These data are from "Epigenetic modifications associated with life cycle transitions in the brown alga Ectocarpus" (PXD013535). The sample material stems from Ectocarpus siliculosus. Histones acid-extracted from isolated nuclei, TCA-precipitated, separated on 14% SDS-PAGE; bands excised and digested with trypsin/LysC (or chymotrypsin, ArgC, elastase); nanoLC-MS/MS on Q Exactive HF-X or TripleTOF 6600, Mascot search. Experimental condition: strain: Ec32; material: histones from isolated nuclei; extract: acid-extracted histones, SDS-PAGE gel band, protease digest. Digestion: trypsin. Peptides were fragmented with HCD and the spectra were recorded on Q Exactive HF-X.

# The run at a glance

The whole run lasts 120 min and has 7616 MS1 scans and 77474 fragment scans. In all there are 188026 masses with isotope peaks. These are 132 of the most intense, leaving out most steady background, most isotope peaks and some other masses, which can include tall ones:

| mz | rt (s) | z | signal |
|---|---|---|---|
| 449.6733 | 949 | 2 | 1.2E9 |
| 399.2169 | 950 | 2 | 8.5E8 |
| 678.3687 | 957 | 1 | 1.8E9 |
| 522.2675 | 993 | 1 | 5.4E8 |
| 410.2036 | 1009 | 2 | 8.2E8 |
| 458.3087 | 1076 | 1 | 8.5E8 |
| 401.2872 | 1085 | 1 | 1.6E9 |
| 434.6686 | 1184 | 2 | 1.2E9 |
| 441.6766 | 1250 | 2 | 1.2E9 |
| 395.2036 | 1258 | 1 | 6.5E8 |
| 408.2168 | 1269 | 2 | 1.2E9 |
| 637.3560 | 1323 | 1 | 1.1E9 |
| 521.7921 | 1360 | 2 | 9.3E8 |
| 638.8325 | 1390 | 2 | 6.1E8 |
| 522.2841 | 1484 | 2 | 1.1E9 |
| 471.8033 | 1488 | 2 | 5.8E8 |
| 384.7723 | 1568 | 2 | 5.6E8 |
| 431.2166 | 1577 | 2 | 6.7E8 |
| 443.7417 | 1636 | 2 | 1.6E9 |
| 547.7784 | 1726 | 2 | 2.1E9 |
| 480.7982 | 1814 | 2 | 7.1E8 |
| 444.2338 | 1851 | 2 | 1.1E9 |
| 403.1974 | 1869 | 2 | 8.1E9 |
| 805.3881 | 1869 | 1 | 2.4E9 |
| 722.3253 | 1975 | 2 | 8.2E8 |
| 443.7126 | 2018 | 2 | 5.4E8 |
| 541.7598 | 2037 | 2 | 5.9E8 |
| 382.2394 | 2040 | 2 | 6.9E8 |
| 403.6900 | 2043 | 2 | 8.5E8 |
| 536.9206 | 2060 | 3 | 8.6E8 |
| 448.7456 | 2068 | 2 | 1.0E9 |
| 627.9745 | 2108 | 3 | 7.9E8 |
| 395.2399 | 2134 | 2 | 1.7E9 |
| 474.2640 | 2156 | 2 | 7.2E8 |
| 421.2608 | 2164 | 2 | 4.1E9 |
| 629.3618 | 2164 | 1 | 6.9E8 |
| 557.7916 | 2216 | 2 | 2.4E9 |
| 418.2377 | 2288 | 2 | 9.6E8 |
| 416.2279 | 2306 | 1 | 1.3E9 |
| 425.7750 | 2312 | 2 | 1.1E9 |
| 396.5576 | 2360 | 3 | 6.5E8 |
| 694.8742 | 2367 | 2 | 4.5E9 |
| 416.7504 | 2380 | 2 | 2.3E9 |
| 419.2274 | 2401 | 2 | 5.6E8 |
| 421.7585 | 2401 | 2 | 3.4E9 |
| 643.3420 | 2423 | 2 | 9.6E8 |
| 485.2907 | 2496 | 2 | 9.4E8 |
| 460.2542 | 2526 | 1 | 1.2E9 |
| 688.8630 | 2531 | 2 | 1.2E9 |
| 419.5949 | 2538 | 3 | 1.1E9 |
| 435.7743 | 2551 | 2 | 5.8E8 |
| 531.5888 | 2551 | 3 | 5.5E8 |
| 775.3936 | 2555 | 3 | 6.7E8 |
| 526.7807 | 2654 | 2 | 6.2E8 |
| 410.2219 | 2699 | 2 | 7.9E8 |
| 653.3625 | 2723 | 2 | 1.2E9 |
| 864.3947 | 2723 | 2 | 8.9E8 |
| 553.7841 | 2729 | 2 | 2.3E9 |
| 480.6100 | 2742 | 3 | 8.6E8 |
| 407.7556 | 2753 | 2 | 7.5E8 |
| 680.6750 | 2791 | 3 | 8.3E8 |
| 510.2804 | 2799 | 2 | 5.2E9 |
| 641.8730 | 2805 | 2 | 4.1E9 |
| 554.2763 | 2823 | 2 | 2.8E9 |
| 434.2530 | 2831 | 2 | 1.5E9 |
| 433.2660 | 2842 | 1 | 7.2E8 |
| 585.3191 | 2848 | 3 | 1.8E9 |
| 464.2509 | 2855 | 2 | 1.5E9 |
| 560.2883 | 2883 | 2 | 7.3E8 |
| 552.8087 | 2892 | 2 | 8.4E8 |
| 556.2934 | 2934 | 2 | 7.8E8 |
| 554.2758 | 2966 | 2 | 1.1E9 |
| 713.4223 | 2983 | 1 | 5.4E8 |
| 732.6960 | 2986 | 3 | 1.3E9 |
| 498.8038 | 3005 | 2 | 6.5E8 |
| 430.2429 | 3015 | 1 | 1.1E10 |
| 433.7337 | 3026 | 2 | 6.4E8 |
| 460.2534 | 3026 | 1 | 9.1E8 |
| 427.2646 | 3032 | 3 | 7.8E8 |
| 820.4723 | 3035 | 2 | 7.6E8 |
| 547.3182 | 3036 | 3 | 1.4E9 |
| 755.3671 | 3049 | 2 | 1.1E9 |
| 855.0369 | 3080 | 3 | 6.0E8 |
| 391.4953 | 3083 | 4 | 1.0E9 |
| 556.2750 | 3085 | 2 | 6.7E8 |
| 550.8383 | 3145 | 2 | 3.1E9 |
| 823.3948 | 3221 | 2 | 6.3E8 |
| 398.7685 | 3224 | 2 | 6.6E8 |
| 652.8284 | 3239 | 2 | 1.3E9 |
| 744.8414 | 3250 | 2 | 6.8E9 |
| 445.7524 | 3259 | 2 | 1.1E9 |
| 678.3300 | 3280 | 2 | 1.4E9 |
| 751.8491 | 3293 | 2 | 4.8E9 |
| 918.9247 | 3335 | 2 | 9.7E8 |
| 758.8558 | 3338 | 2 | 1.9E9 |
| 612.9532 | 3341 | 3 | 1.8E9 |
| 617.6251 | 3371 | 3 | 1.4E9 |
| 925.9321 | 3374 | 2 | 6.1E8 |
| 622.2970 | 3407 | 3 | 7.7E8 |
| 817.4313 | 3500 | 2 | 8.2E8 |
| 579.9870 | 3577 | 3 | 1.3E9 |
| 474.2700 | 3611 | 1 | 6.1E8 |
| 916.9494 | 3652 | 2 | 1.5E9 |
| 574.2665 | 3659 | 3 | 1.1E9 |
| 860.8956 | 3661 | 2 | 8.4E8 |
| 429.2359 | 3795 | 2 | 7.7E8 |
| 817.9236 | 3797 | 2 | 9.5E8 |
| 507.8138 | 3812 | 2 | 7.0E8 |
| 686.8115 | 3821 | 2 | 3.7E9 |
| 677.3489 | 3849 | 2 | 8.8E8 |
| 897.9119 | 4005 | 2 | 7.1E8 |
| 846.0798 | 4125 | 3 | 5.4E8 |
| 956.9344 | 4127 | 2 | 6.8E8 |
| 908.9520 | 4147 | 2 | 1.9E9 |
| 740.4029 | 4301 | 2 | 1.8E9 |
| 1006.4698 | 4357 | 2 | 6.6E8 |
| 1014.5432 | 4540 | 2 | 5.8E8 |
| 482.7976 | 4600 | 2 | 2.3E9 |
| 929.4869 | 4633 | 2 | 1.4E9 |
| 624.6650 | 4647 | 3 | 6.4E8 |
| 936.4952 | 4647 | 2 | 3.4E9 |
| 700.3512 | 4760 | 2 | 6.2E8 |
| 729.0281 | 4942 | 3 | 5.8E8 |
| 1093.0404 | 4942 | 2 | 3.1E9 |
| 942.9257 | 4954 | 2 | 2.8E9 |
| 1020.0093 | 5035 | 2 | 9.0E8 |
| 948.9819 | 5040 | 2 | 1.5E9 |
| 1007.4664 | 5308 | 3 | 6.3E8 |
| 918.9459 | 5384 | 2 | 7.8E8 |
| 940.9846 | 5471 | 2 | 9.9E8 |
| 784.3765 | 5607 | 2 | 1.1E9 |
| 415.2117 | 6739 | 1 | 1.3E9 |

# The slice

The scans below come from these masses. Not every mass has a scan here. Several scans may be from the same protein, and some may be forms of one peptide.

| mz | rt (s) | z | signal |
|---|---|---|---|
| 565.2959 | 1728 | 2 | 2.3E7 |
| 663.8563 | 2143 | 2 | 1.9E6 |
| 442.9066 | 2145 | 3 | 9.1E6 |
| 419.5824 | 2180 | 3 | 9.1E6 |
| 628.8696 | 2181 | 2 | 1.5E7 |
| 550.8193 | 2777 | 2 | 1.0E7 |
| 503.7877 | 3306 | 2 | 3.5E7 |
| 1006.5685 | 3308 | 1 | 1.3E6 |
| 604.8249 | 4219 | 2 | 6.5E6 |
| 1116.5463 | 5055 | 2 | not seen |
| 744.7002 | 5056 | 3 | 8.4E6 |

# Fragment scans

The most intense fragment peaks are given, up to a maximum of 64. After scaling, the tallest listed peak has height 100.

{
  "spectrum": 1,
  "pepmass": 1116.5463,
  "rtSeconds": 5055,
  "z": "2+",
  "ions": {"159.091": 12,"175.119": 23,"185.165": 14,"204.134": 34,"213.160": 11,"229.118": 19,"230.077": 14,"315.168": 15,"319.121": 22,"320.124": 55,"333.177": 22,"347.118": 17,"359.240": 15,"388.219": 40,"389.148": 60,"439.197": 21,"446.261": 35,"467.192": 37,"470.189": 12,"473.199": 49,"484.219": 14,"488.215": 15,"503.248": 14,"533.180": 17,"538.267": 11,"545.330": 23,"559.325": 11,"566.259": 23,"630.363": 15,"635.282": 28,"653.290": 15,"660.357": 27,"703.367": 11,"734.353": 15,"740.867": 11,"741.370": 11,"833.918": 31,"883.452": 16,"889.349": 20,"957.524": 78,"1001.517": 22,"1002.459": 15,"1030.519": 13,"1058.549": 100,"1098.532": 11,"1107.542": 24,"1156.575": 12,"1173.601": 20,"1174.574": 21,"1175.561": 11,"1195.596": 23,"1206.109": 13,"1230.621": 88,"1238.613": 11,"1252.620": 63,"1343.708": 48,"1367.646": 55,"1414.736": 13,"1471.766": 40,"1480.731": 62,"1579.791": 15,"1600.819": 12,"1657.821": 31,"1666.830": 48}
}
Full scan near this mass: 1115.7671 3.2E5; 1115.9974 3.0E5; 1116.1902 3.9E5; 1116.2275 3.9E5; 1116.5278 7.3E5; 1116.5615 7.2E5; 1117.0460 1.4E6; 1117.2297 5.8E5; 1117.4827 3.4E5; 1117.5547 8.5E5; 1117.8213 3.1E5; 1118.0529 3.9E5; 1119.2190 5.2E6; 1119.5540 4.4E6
Likeliest peptide: GDFFVSVLDGHGGWQAAELAR
Probability: 99%
Protein: PPM-type phosphatase domain-containing protein (Esi_0136_0048, D7FJS4)
Marked peaks:
y1 175.119
y3 359.240
y5 559.325
y6 630.363
y9 1001.517
y10 1058.549
y11 1195.596
y12 1252.620
y13 1367.646
y14 1480.731
y14^2 740.867
y15 1579.791
y16 1666.830
y16^2 833.918
y17^2 883.452
y19^2 1030.519
b3 320.124
b4 467.192
b5 566.259
b6 653.290
b6-H2O 635.282
b7-H2O 734.353
a4 439.197
a5 538.267
prec-H2O^2 1107.542
internal VL-CO 185.165
internal VL 213.160
internal LD 229.118
imm W 159.091
y14^2 13C 741.370

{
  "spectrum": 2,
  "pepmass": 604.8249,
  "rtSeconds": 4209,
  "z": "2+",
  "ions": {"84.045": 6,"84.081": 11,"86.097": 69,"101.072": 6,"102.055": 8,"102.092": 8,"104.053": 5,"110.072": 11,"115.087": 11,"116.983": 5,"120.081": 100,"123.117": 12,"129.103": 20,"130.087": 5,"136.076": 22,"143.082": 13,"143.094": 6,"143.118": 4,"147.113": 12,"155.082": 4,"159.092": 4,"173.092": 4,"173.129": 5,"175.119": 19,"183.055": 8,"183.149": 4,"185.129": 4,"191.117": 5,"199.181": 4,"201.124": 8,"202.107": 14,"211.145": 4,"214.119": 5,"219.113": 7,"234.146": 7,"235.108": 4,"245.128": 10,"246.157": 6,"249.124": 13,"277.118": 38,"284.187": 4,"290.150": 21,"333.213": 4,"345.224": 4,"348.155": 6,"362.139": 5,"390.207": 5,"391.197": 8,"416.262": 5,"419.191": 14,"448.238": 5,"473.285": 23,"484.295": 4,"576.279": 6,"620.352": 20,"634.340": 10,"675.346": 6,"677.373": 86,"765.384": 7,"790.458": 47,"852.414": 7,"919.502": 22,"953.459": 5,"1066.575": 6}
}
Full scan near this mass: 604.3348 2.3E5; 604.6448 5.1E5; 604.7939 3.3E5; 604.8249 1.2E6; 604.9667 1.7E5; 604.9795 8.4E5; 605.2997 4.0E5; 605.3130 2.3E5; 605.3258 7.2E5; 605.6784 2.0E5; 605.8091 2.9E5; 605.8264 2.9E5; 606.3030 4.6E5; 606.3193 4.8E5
Likeliest peptide: AAFELGFGAVAR
Probability: 99%
Protein: PPM-type phosphatase domain-containing protein (Esi_0136_0048, D7FJS4)
Marked peaks:
y1 175.119
y2 246.157
y3 345.224
y4 416.262
y5 473.285
y6 620.352
y7 677.373
y8 790.458
y9 919.502
y10 1066.575
b2 143.082
b3 290.150
b4 419.191
a2 115.087
a4 391.197
internal AF-CO 191.117
internal AF 219.113
internal FE-CO 249.124
internal FE 277.118
internal AFE 348.155
imm E-H2O 84.045
imm L/I 86.097
imm E 102.055
imm F 120.081
Probable second peptide in the scan: VNQAYVIATSMSVDVSK [z=3] - y1 147.113, b2 214.119, y2 234.146, y3 333.213, y4 448.238, b5 576.279, y6 634.340, b6 675.346, y7 765.384, y8 852.414, y9 953.459

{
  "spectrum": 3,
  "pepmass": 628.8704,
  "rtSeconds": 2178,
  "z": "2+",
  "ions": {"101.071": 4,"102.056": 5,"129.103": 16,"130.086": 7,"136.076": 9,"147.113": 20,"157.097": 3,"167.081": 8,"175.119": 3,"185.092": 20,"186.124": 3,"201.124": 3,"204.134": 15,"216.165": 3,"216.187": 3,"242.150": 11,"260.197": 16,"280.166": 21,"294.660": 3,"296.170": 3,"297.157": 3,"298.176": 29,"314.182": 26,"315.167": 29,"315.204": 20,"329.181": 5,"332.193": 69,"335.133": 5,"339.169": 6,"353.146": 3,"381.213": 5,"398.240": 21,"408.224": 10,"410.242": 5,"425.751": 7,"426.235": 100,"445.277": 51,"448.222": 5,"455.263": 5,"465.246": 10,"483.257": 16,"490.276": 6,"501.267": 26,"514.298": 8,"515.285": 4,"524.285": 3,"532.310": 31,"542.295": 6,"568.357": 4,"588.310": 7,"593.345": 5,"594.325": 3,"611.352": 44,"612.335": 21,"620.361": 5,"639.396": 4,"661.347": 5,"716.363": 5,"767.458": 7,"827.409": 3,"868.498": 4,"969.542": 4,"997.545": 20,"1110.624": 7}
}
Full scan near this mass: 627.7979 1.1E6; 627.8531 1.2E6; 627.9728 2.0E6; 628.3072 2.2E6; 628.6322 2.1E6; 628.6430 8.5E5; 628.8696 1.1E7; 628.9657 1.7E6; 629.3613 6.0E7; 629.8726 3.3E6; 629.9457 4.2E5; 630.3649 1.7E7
Likeliest peptide: RLNIAAQTELK
Probability: 99%
Protein: PPM-type phosphatase domain-containing protein (Esi_0136_0048, D7FJS4)
Marked peaks:
y1 147.113
y2 260.197
b5 568.357
b6 639.396
b7 767.458
b8 868.498
b9 997.545
b10 1110.624
y1-H2O 129.103
y1-NH3 130.086
y9-H2O 969.542
b8-H2O^2 425.751
prec-NH3^2 620.361
imm Q 101.071
imm E 102.056

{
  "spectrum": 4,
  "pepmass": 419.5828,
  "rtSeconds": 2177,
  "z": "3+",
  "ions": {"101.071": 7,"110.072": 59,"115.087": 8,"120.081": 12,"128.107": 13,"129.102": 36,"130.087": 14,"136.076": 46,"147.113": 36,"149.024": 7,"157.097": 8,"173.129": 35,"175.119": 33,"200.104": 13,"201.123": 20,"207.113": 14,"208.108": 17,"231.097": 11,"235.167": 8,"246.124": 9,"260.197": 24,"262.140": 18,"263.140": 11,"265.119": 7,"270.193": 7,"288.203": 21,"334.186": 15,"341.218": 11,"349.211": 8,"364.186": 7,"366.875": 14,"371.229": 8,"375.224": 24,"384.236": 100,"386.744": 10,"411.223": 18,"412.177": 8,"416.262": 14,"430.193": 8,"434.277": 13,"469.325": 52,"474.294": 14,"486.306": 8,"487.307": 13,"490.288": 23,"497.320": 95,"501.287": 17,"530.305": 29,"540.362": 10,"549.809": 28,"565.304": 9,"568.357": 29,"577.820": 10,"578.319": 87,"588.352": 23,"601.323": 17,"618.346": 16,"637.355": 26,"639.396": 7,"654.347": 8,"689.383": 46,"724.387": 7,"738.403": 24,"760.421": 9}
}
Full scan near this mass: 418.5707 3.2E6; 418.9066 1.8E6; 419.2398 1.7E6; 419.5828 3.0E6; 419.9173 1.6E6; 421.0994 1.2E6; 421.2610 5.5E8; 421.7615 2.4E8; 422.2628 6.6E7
The same neutral mass as scan 3, at another charge and at about the same time. Recurring here: that scan's b5, b6, y1 and y2.
Likeliest peptide: RLNIAAQTELK
Probability: 99%
Protein: PPM-type phosphatase domain-containing protein (Esi_0136_0048, D7FJS4)
Marked peaks:
y1 147.113
y2 260.197
y4 490.288
y5 618.346
y6 689.383
y7 760.421
b2 270.193
b3 384.236
b4 497.320
b5 568.357
b6 639.396
y1-H2O 129.102
y1-NH3 130.087
y3-H2O 371.229
y5-NH3 601.323
b7-H2O^2 375.224
a4 469.325
a5 540.362
internal LNI 341.218
internal AQTE 430.193
imm Q 101.071
Probable second peptide in the scan: VTYVLDK [z=2] - b2 201.123, y2 262.140, b3 364.186, y4 474.294, y5 637.355, y6 738.403

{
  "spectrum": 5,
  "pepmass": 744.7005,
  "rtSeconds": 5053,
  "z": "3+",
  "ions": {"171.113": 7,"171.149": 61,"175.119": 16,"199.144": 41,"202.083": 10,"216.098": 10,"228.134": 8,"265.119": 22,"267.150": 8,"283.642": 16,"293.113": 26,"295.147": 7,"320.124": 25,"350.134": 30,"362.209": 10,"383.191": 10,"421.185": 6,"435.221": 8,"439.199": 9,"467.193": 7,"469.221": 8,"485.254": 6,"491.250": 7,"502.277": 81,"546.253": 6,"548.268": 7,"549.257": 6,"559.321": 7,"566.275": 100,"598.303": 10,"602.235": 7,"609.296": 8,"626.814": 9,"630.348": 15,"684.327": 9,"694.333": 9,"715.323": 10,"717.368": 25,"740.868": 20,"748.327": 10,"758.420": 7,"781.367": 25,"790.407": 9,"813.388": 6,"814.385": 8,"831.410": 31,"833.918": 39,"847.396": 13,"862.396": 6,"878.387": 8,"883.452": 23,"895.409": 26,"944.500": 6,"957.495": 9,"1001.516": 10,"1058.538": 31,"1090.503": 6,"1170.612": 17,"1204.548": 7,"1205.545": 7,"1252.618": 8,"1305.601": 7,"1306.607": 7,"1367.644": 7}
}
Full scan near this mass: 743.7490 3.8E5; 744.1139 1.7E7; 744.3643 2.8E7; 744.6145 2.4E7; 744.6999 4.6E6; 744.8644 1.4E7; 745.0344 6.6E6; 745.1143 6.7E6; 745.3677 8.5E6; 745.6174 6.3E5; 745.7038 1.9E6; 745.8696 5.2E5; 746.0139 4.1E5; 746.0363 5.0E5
The same neutral mass as scan 1, in a different charge state and at about the same time. The peaks in common include that scan's y5, y9, y10, y12, y13, y14^2, y16^2 and y17^2.
Likeliest peptide: GDFFVSVLDGHGGWQAAELAR
Probability: 99%
Protein: PPM-type phosphatase domain-containing protein (Esi_0136_0048, D7FJS4)
Marked peaks:
y1 175.119
y5 559.321
y7 758.420
y8 944.500
y9 1001.516
y10 1058.538
y11^2 598.303
y12 1252.618
y12^2 626.814
y13 1367.644
y13^2 684.327
y14^2 740.868
y15^2 790.407
y16^2 833.918
y17^2 883.452
b3 320.124
b4 467.193
a4 439.199
Probable second peptide in the scan: VVYEGLTGGLDFLKDDENINSQPFM[Oxidation]R [z=4] - b2 199.144, b3 362.209, y3 469.221, b4 491.250, b5 548.268, y4 566.275, y5 694.333, y6 781.367, y7 895.409

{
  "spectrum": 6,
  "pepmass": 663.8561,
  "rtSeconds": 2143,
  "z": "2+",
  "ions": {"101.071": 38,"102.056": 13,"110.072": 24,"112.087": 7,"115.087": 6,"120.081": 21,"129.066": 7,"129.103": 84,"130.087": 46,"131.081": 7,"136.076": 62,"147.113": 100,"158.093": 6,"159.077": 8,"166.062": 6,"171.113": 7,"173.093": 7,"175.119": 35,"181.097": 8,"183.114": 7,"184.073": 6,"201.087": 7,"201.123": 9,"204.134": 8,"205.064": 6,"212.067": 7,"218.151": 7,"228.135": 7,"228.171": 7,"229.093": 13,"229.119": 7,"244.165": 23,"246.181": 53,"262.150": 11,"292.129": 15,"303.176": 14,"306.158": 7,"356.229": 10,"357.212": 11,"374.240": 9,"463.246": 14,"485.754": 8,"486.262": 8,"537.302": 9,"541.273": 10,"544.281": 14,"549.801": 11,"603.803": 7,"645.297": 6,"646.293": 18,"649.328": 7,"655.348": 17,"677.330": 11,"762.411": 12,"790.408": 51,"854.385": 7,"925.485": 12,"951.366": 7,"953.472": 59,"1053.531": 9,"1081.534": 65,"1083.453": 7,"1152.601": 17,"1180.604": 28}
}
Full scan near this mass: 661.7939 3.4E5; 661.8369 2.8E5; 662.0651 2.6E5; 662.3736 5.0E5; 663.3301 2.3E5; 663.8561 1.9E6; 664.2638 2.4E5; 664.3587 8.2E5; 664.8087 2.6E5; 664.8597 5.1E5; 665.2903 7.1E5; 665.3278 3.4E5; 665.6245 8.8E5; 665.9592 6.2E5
Likeliest peptide: VEREYLYQVK
Probability: 99%
Protein: PPM-type phosphatase domain-containing protein (Esi_0136_0048, D7FJS4)
Marked peaks:
y1 147.113
y2 246.181
y3 374.240
y4 537.302
y8^2 549.801
b2 229.119
b5 677.330
b6 790.408
b7 953.472
b8 1081.534
b8^2 541.273
b9 1180.604
y1-H2O 129.103
y1-NH3 130.087
y2-H2O 228.171
y3-H2O 356.229
y3-NH3 357.212
a2 201.123
a5 649.328
a6 762.411
a8 1053.531
a9 1152.601
prec-NH3^2 655.348
internal QV 228.135
internal YQ 292.129
imm Q 101.071
imm E 102.056
imm R-NH3 112.087
imm Y 136.076

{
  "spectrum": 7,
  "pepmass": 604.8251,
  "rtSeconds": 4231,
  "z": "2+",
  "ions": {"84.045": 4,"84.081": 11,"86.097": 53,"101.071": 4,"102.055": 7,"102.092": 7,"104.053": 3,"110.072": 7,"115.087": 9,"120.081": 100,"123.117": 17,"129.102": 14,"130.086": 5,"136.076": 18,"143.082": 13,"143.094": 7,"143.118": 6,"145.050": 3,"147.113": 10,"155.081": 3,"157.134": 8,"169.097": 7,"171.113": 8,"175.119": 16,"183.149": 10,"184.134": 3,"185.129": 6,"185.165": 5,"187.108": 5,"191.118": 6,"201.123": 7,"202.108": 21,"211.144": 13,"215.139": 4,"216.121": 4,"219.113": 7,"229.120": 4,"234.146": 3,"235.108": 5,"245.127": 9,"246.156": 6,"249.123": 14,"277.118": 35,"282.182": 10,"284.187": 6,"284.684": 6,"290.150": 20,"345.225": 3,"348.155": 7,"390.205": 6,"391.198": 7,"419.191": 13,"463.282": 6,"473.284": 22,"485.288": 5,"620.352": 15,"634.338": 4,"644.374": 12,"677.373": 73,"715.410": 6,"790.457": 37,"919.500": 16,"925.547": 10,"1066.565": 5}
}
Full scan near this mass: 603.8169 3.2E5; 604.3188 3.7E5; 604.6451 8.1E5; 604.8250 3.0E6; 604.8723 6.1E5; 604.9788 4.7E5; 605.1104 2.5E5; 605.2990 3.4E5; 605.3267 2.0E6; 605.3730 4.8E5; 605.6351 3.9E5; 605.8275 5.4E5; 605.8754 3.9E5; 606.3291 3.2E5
Same precursor as scan 2 and at about the same time. Shared peaks include scan 2's y2, y3, y5, y6, y7, y8, y9 and y10.
Likeliest peptide: AAFELGFGAVAR
Probability: 99%
Protein: PPM-type phosphatase domain-containing protein (Esi_0136_0048, D7FJS4)
Marked peaks:
y1 175.119
y2 246.156
y3 345.225
y5 473.284
y6 620.352
y7 677.373
y8 790.457
y9 919.500
y10 1066.565
b2 143.082
b3 290.150
b4 419.191
a2 115.087
a4 391.198
internal LG-CO 143.118
internal LG 171.113
internal AF-CO 191.118
internal AF 219.113
internal FE-CO 249.123
internal FE 277.118
internal AFE 348.155
internal FEL 390.205
imm E-H2O 84.045
imm L/I 86.097
imm E 102.055
imm F 120.081

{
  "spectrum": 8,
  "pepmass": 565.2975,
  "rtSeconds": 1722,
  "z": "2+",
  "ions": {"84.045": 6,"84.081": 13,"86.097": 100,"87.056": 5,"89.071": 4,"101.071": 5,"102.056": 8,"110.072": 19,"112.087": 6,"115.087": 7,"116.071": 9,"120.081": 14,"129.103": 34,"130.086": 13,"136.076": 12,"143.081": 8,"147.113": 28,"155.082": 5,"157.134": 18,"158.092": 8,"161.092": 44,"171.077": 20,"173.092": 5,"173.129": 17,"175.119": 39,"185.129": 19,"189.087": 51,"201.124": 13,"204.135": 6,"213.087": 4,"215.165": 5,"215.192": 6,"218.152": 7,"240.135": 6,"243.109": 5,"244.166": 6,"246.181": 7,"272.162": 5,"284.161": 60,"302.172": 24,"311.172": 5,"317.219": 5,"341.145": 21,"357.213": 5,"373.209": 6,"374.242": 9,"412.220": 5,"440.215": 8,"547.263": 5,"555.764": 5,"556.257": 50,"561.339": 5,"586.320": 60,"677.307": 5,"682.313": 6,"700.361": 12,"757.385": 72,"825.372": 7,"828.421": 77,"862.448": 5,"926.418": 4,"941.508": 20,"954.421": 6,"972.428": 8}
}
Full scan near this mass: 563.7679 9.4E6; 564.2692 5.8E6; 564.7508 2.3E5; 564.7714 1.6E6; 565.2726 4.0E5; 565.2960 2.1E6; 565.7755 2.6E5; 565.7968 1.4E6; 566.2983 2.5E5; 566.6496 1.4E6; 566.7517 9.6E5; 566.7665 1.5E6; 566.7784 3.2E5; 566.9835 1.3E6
Likeliest peptide: TSLAGNPDQVK
Probability: 99%
Protein: PPM-type phosphatase domain-containing protein (Esi_0136_0048, D7FJS4)
Marked peaks:
y1 147.113
y2 246.181
y3 374.242
y5 586.320
y6 700.361
y7 757.385
y8 828.421
y9 941.508
b2 189.087
b3 302.172
b4 373.209
y1-H2O 129.103
y1-NH3 130.086
y3-NH3 357.213
b2-H2O 171.077
b3-H2O 284.161
b5-H2O 412.220
a2 161.092
internal LA-CO 157.134
internal SL-CO 173.129
internal LA 185.129
internal SL 201.124
internal PD 213.087
internal AGN 243.109
internal SLA 272.162
internal PDQ 341.145
internal PDQV 440.215
imm Q-NH3 84.045
imm K-NH3 84.081
imm L/I 86.097
imm N 87.056
imm Q 101.071

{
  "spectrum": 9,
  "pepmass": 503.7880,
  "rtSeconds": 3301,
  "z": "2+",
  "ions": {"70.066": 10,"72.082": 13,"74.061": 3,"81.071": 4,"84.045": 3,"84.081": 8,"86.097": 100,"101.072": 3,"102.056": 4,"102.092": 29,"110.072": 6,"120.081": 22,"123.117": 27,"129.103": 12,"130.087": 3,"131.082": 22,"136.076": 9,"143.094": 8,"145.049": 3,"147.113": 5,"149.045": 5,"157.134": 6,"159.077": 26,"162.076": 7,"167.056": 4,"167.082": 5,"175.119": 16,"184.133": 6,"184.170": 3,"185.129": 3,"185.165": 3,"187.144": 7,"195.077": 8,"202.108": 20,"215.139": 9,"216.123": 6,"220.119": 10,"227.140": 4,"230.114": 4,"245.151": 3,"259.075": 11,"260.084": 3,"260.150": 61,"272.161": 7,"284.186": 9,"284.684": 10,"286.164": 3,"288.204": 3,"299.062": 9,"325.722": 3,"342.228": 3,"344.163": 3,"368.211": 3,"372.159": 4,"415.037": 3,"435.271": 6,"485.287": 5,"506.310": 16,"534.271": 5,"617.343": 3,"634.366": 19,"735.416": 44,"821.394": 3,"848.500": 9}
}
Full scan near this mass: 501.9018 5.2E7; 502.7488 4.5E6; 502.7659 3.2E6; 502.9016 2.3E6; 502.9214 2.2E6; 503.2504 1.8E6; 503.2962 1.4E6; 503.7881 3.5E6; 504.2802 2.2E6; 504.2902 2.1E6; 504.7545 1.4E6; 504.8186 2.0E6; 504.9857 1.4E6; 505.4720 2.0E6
Likeliest peptide: SAITQAFLR
Probability: 99%
Protein: PPM-type phosphatase domain-containing protein (Esi_0136_0048, D7FJS4)
Marked peaks:
y1 175.119
y2 288.204
y3 435.271
y4 506.310
y5 634.366
y6 735.416
y6^2 368.211
y7 848.500
b2 159.077
b3 272.161
y5-NH3 617.343
a2 131.082
internal AI-CO 157.134
internal AI 185.129
internal IT-CO 187.144
internal IT 215.139
internal TQ 230.114
imm T 74.061
imm Q-NH3 84.045
imm L/I 86.097
imm Q 101.072
imm F 120.081

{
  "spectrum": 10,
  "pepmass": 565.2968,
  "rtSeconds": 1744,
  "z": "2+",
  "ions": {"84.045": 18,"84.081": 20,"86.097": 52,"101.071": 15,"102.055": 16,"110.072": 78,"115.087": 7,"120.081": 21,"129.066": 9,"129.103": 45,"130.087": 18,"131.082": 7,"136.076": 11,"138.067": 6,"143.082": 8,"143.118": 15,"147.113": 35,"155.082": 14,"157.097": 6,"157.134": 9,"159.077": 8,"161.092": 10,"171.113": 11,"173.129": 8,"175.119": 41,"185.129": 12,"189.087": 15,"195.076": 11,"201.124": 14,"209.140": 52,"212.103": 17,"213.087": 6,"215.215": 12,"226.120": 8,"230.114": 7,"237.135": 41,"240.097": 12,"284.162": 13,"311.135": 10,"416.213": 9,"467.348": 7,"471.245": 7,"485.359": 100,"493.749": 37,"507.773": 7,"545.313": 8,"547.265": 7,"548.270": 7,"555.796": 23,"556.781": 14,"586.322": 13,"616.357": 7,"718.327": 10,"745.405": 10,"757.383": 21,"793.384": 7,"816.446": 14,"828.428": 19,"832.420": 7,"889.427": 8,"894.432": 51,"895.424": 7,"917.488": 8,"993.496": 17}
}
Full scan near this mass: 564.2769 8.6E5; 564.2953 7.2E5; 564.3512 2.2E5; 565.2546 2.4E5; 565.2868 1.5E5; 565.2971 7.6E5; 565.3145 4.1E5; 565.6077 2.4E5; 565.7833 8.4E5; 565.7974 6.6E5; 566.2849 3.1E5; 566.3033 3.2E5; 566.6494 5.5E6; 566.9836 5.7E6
The same precursor as scan 8 and at about the same time. Shared peaks include scan 8's b2, y1, y5, y7 and y8.
Likeliest peptide: TSLAGNPDQVK
Probability: 99%
Protein: PPM-type phosphatase domain-containing protein (Esi_0136_0048, D7FJS4)
Marked peaks:
y1 147.113
y5 586.322
y7 757.383
y8 828.428
b2 189.087
y1-H2O 129.103
y1-NH3 130.087
b3-H2O 284.162
a2 161.092
prec-NH3^2 556.781
imm Q-NH3 84.045
imm K-NH3 84.081
imm L/I 86.097
imm Q 101.071

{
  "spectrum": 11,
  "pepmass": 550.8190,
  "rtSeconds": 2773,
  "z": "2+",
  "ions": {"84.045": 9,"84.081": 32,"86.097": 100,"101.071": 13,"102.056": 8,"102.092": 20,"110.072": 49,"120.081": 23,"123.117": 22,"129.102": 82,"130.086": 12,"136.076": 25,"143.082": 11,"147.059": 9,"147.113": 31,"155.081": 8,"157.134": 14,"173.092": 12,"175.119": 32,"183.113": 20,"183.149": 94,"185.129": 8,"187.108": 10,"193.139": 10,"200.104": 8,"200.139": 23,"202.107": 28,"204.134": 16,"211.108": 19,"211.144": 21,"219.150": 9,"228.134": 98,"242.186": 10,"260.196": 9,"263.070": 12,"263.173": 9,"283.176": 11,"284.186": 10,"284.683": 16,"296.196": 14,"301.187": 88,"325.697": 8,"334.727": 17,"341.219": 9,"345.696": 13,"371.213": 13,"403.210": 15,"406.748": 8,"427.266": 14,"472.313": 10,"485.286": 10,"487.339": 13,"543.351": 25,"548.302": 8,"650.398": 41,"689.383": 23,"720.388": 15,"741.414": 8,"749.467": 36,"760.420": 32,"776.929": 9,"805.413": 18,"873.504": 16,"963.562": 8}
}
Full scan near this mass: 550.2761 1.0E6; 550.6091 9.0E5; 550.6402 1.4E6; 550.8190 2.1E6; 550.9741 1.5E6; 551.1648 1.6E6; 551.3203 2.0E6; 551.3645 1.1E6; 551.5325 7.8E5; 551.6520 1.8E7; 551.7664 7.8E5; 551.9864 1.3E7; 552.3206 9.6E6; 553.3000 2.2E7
Relative to scan 4, this peptide measures about 156.10 Da lighter. Recurring here: scan 4's y1, y2, y6 and y7. Shifted by that mass: that scan's b3 to 228.134 (b2 here), b4 to 341.219 (b3 here).
Likeliest peptide: LNIAAQTELK
Probability: 99%
Protein: PPM-type phosphatase domain-containing protein (Esi_0136_0048, D7FJS4)
Marked peaks:
y1 147.113
y2 260.196
y6 689.383
y7 760.420
y8 873.504
b2 228.134
b3 341.219
y1-H2O 129.102
y1-NH3 130.086
y2-H2O 242.186
b2-NH3 211.108
a2 200.139
imm E-H2O 84.045
imm K-NH3 84.081
imm L/I 86.097
imm Q 101.071
imm E 102.056

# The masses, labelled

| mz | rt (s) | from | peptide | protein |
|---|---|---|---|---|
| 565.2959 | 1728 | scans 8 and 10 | TSLAGNPDQVK | PPM-type phosphatase domain-containing protein (D7FJS4) |
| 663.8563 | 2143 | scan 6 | VEREYLYQVK | PPM-type phosphatase domain-containing protein (D7FJS4) |
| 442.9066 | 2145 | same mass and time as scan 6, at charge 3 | VEREYLYQVK | PPM-type phosphatase domain-containing protein (D7FJS4) |
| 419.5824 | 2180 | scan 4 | RLNIAAQTELK | PPM-type phosphatase domain-containing protein (D7FJS4) |
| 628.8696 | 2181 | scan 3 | RLNIAAQTELK | PPM-type phosphatase domain-containing protein (D7FJS4) |
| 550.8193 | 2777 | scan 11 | LNIAAQTELK | PPM-type phosphatase domain-containing protein (D7FJS4) |
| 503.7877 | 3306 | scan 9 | SAITQAFLR | PPM-type phosphatase domain-containing protein (D7FJS4) |
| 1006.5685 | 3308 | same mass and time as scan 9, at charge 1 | SAITQAFLR | PPM-type phosphatase domain-containing protein (D7FJS4) |
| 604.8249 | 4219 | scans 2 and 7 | AAFELGFGAVAR | PPM-type phosphatase domain-containing protein (D7FJS4) |
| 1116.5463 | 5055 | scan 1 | GDFFVSVLDGHGGWQAAELAR | PPM-type phosphatase domain-containing protein (D7FJS4) |
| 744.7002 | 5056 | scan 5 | GDFFVSVLDGHGGWQAAELAR | PPM-type phosphatase domain-containing protein (D7FJS4) |

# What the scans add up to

- Scans 1, 2, 3, 4, 5, 6, 7, 8, 9, 10 and 11: 7 peptides of PPM-type phosphatase domain-containing protein (Esi_0136_0048, D7FJS4). These scans cover residues 132-152 and 154-206 of its 470 residues.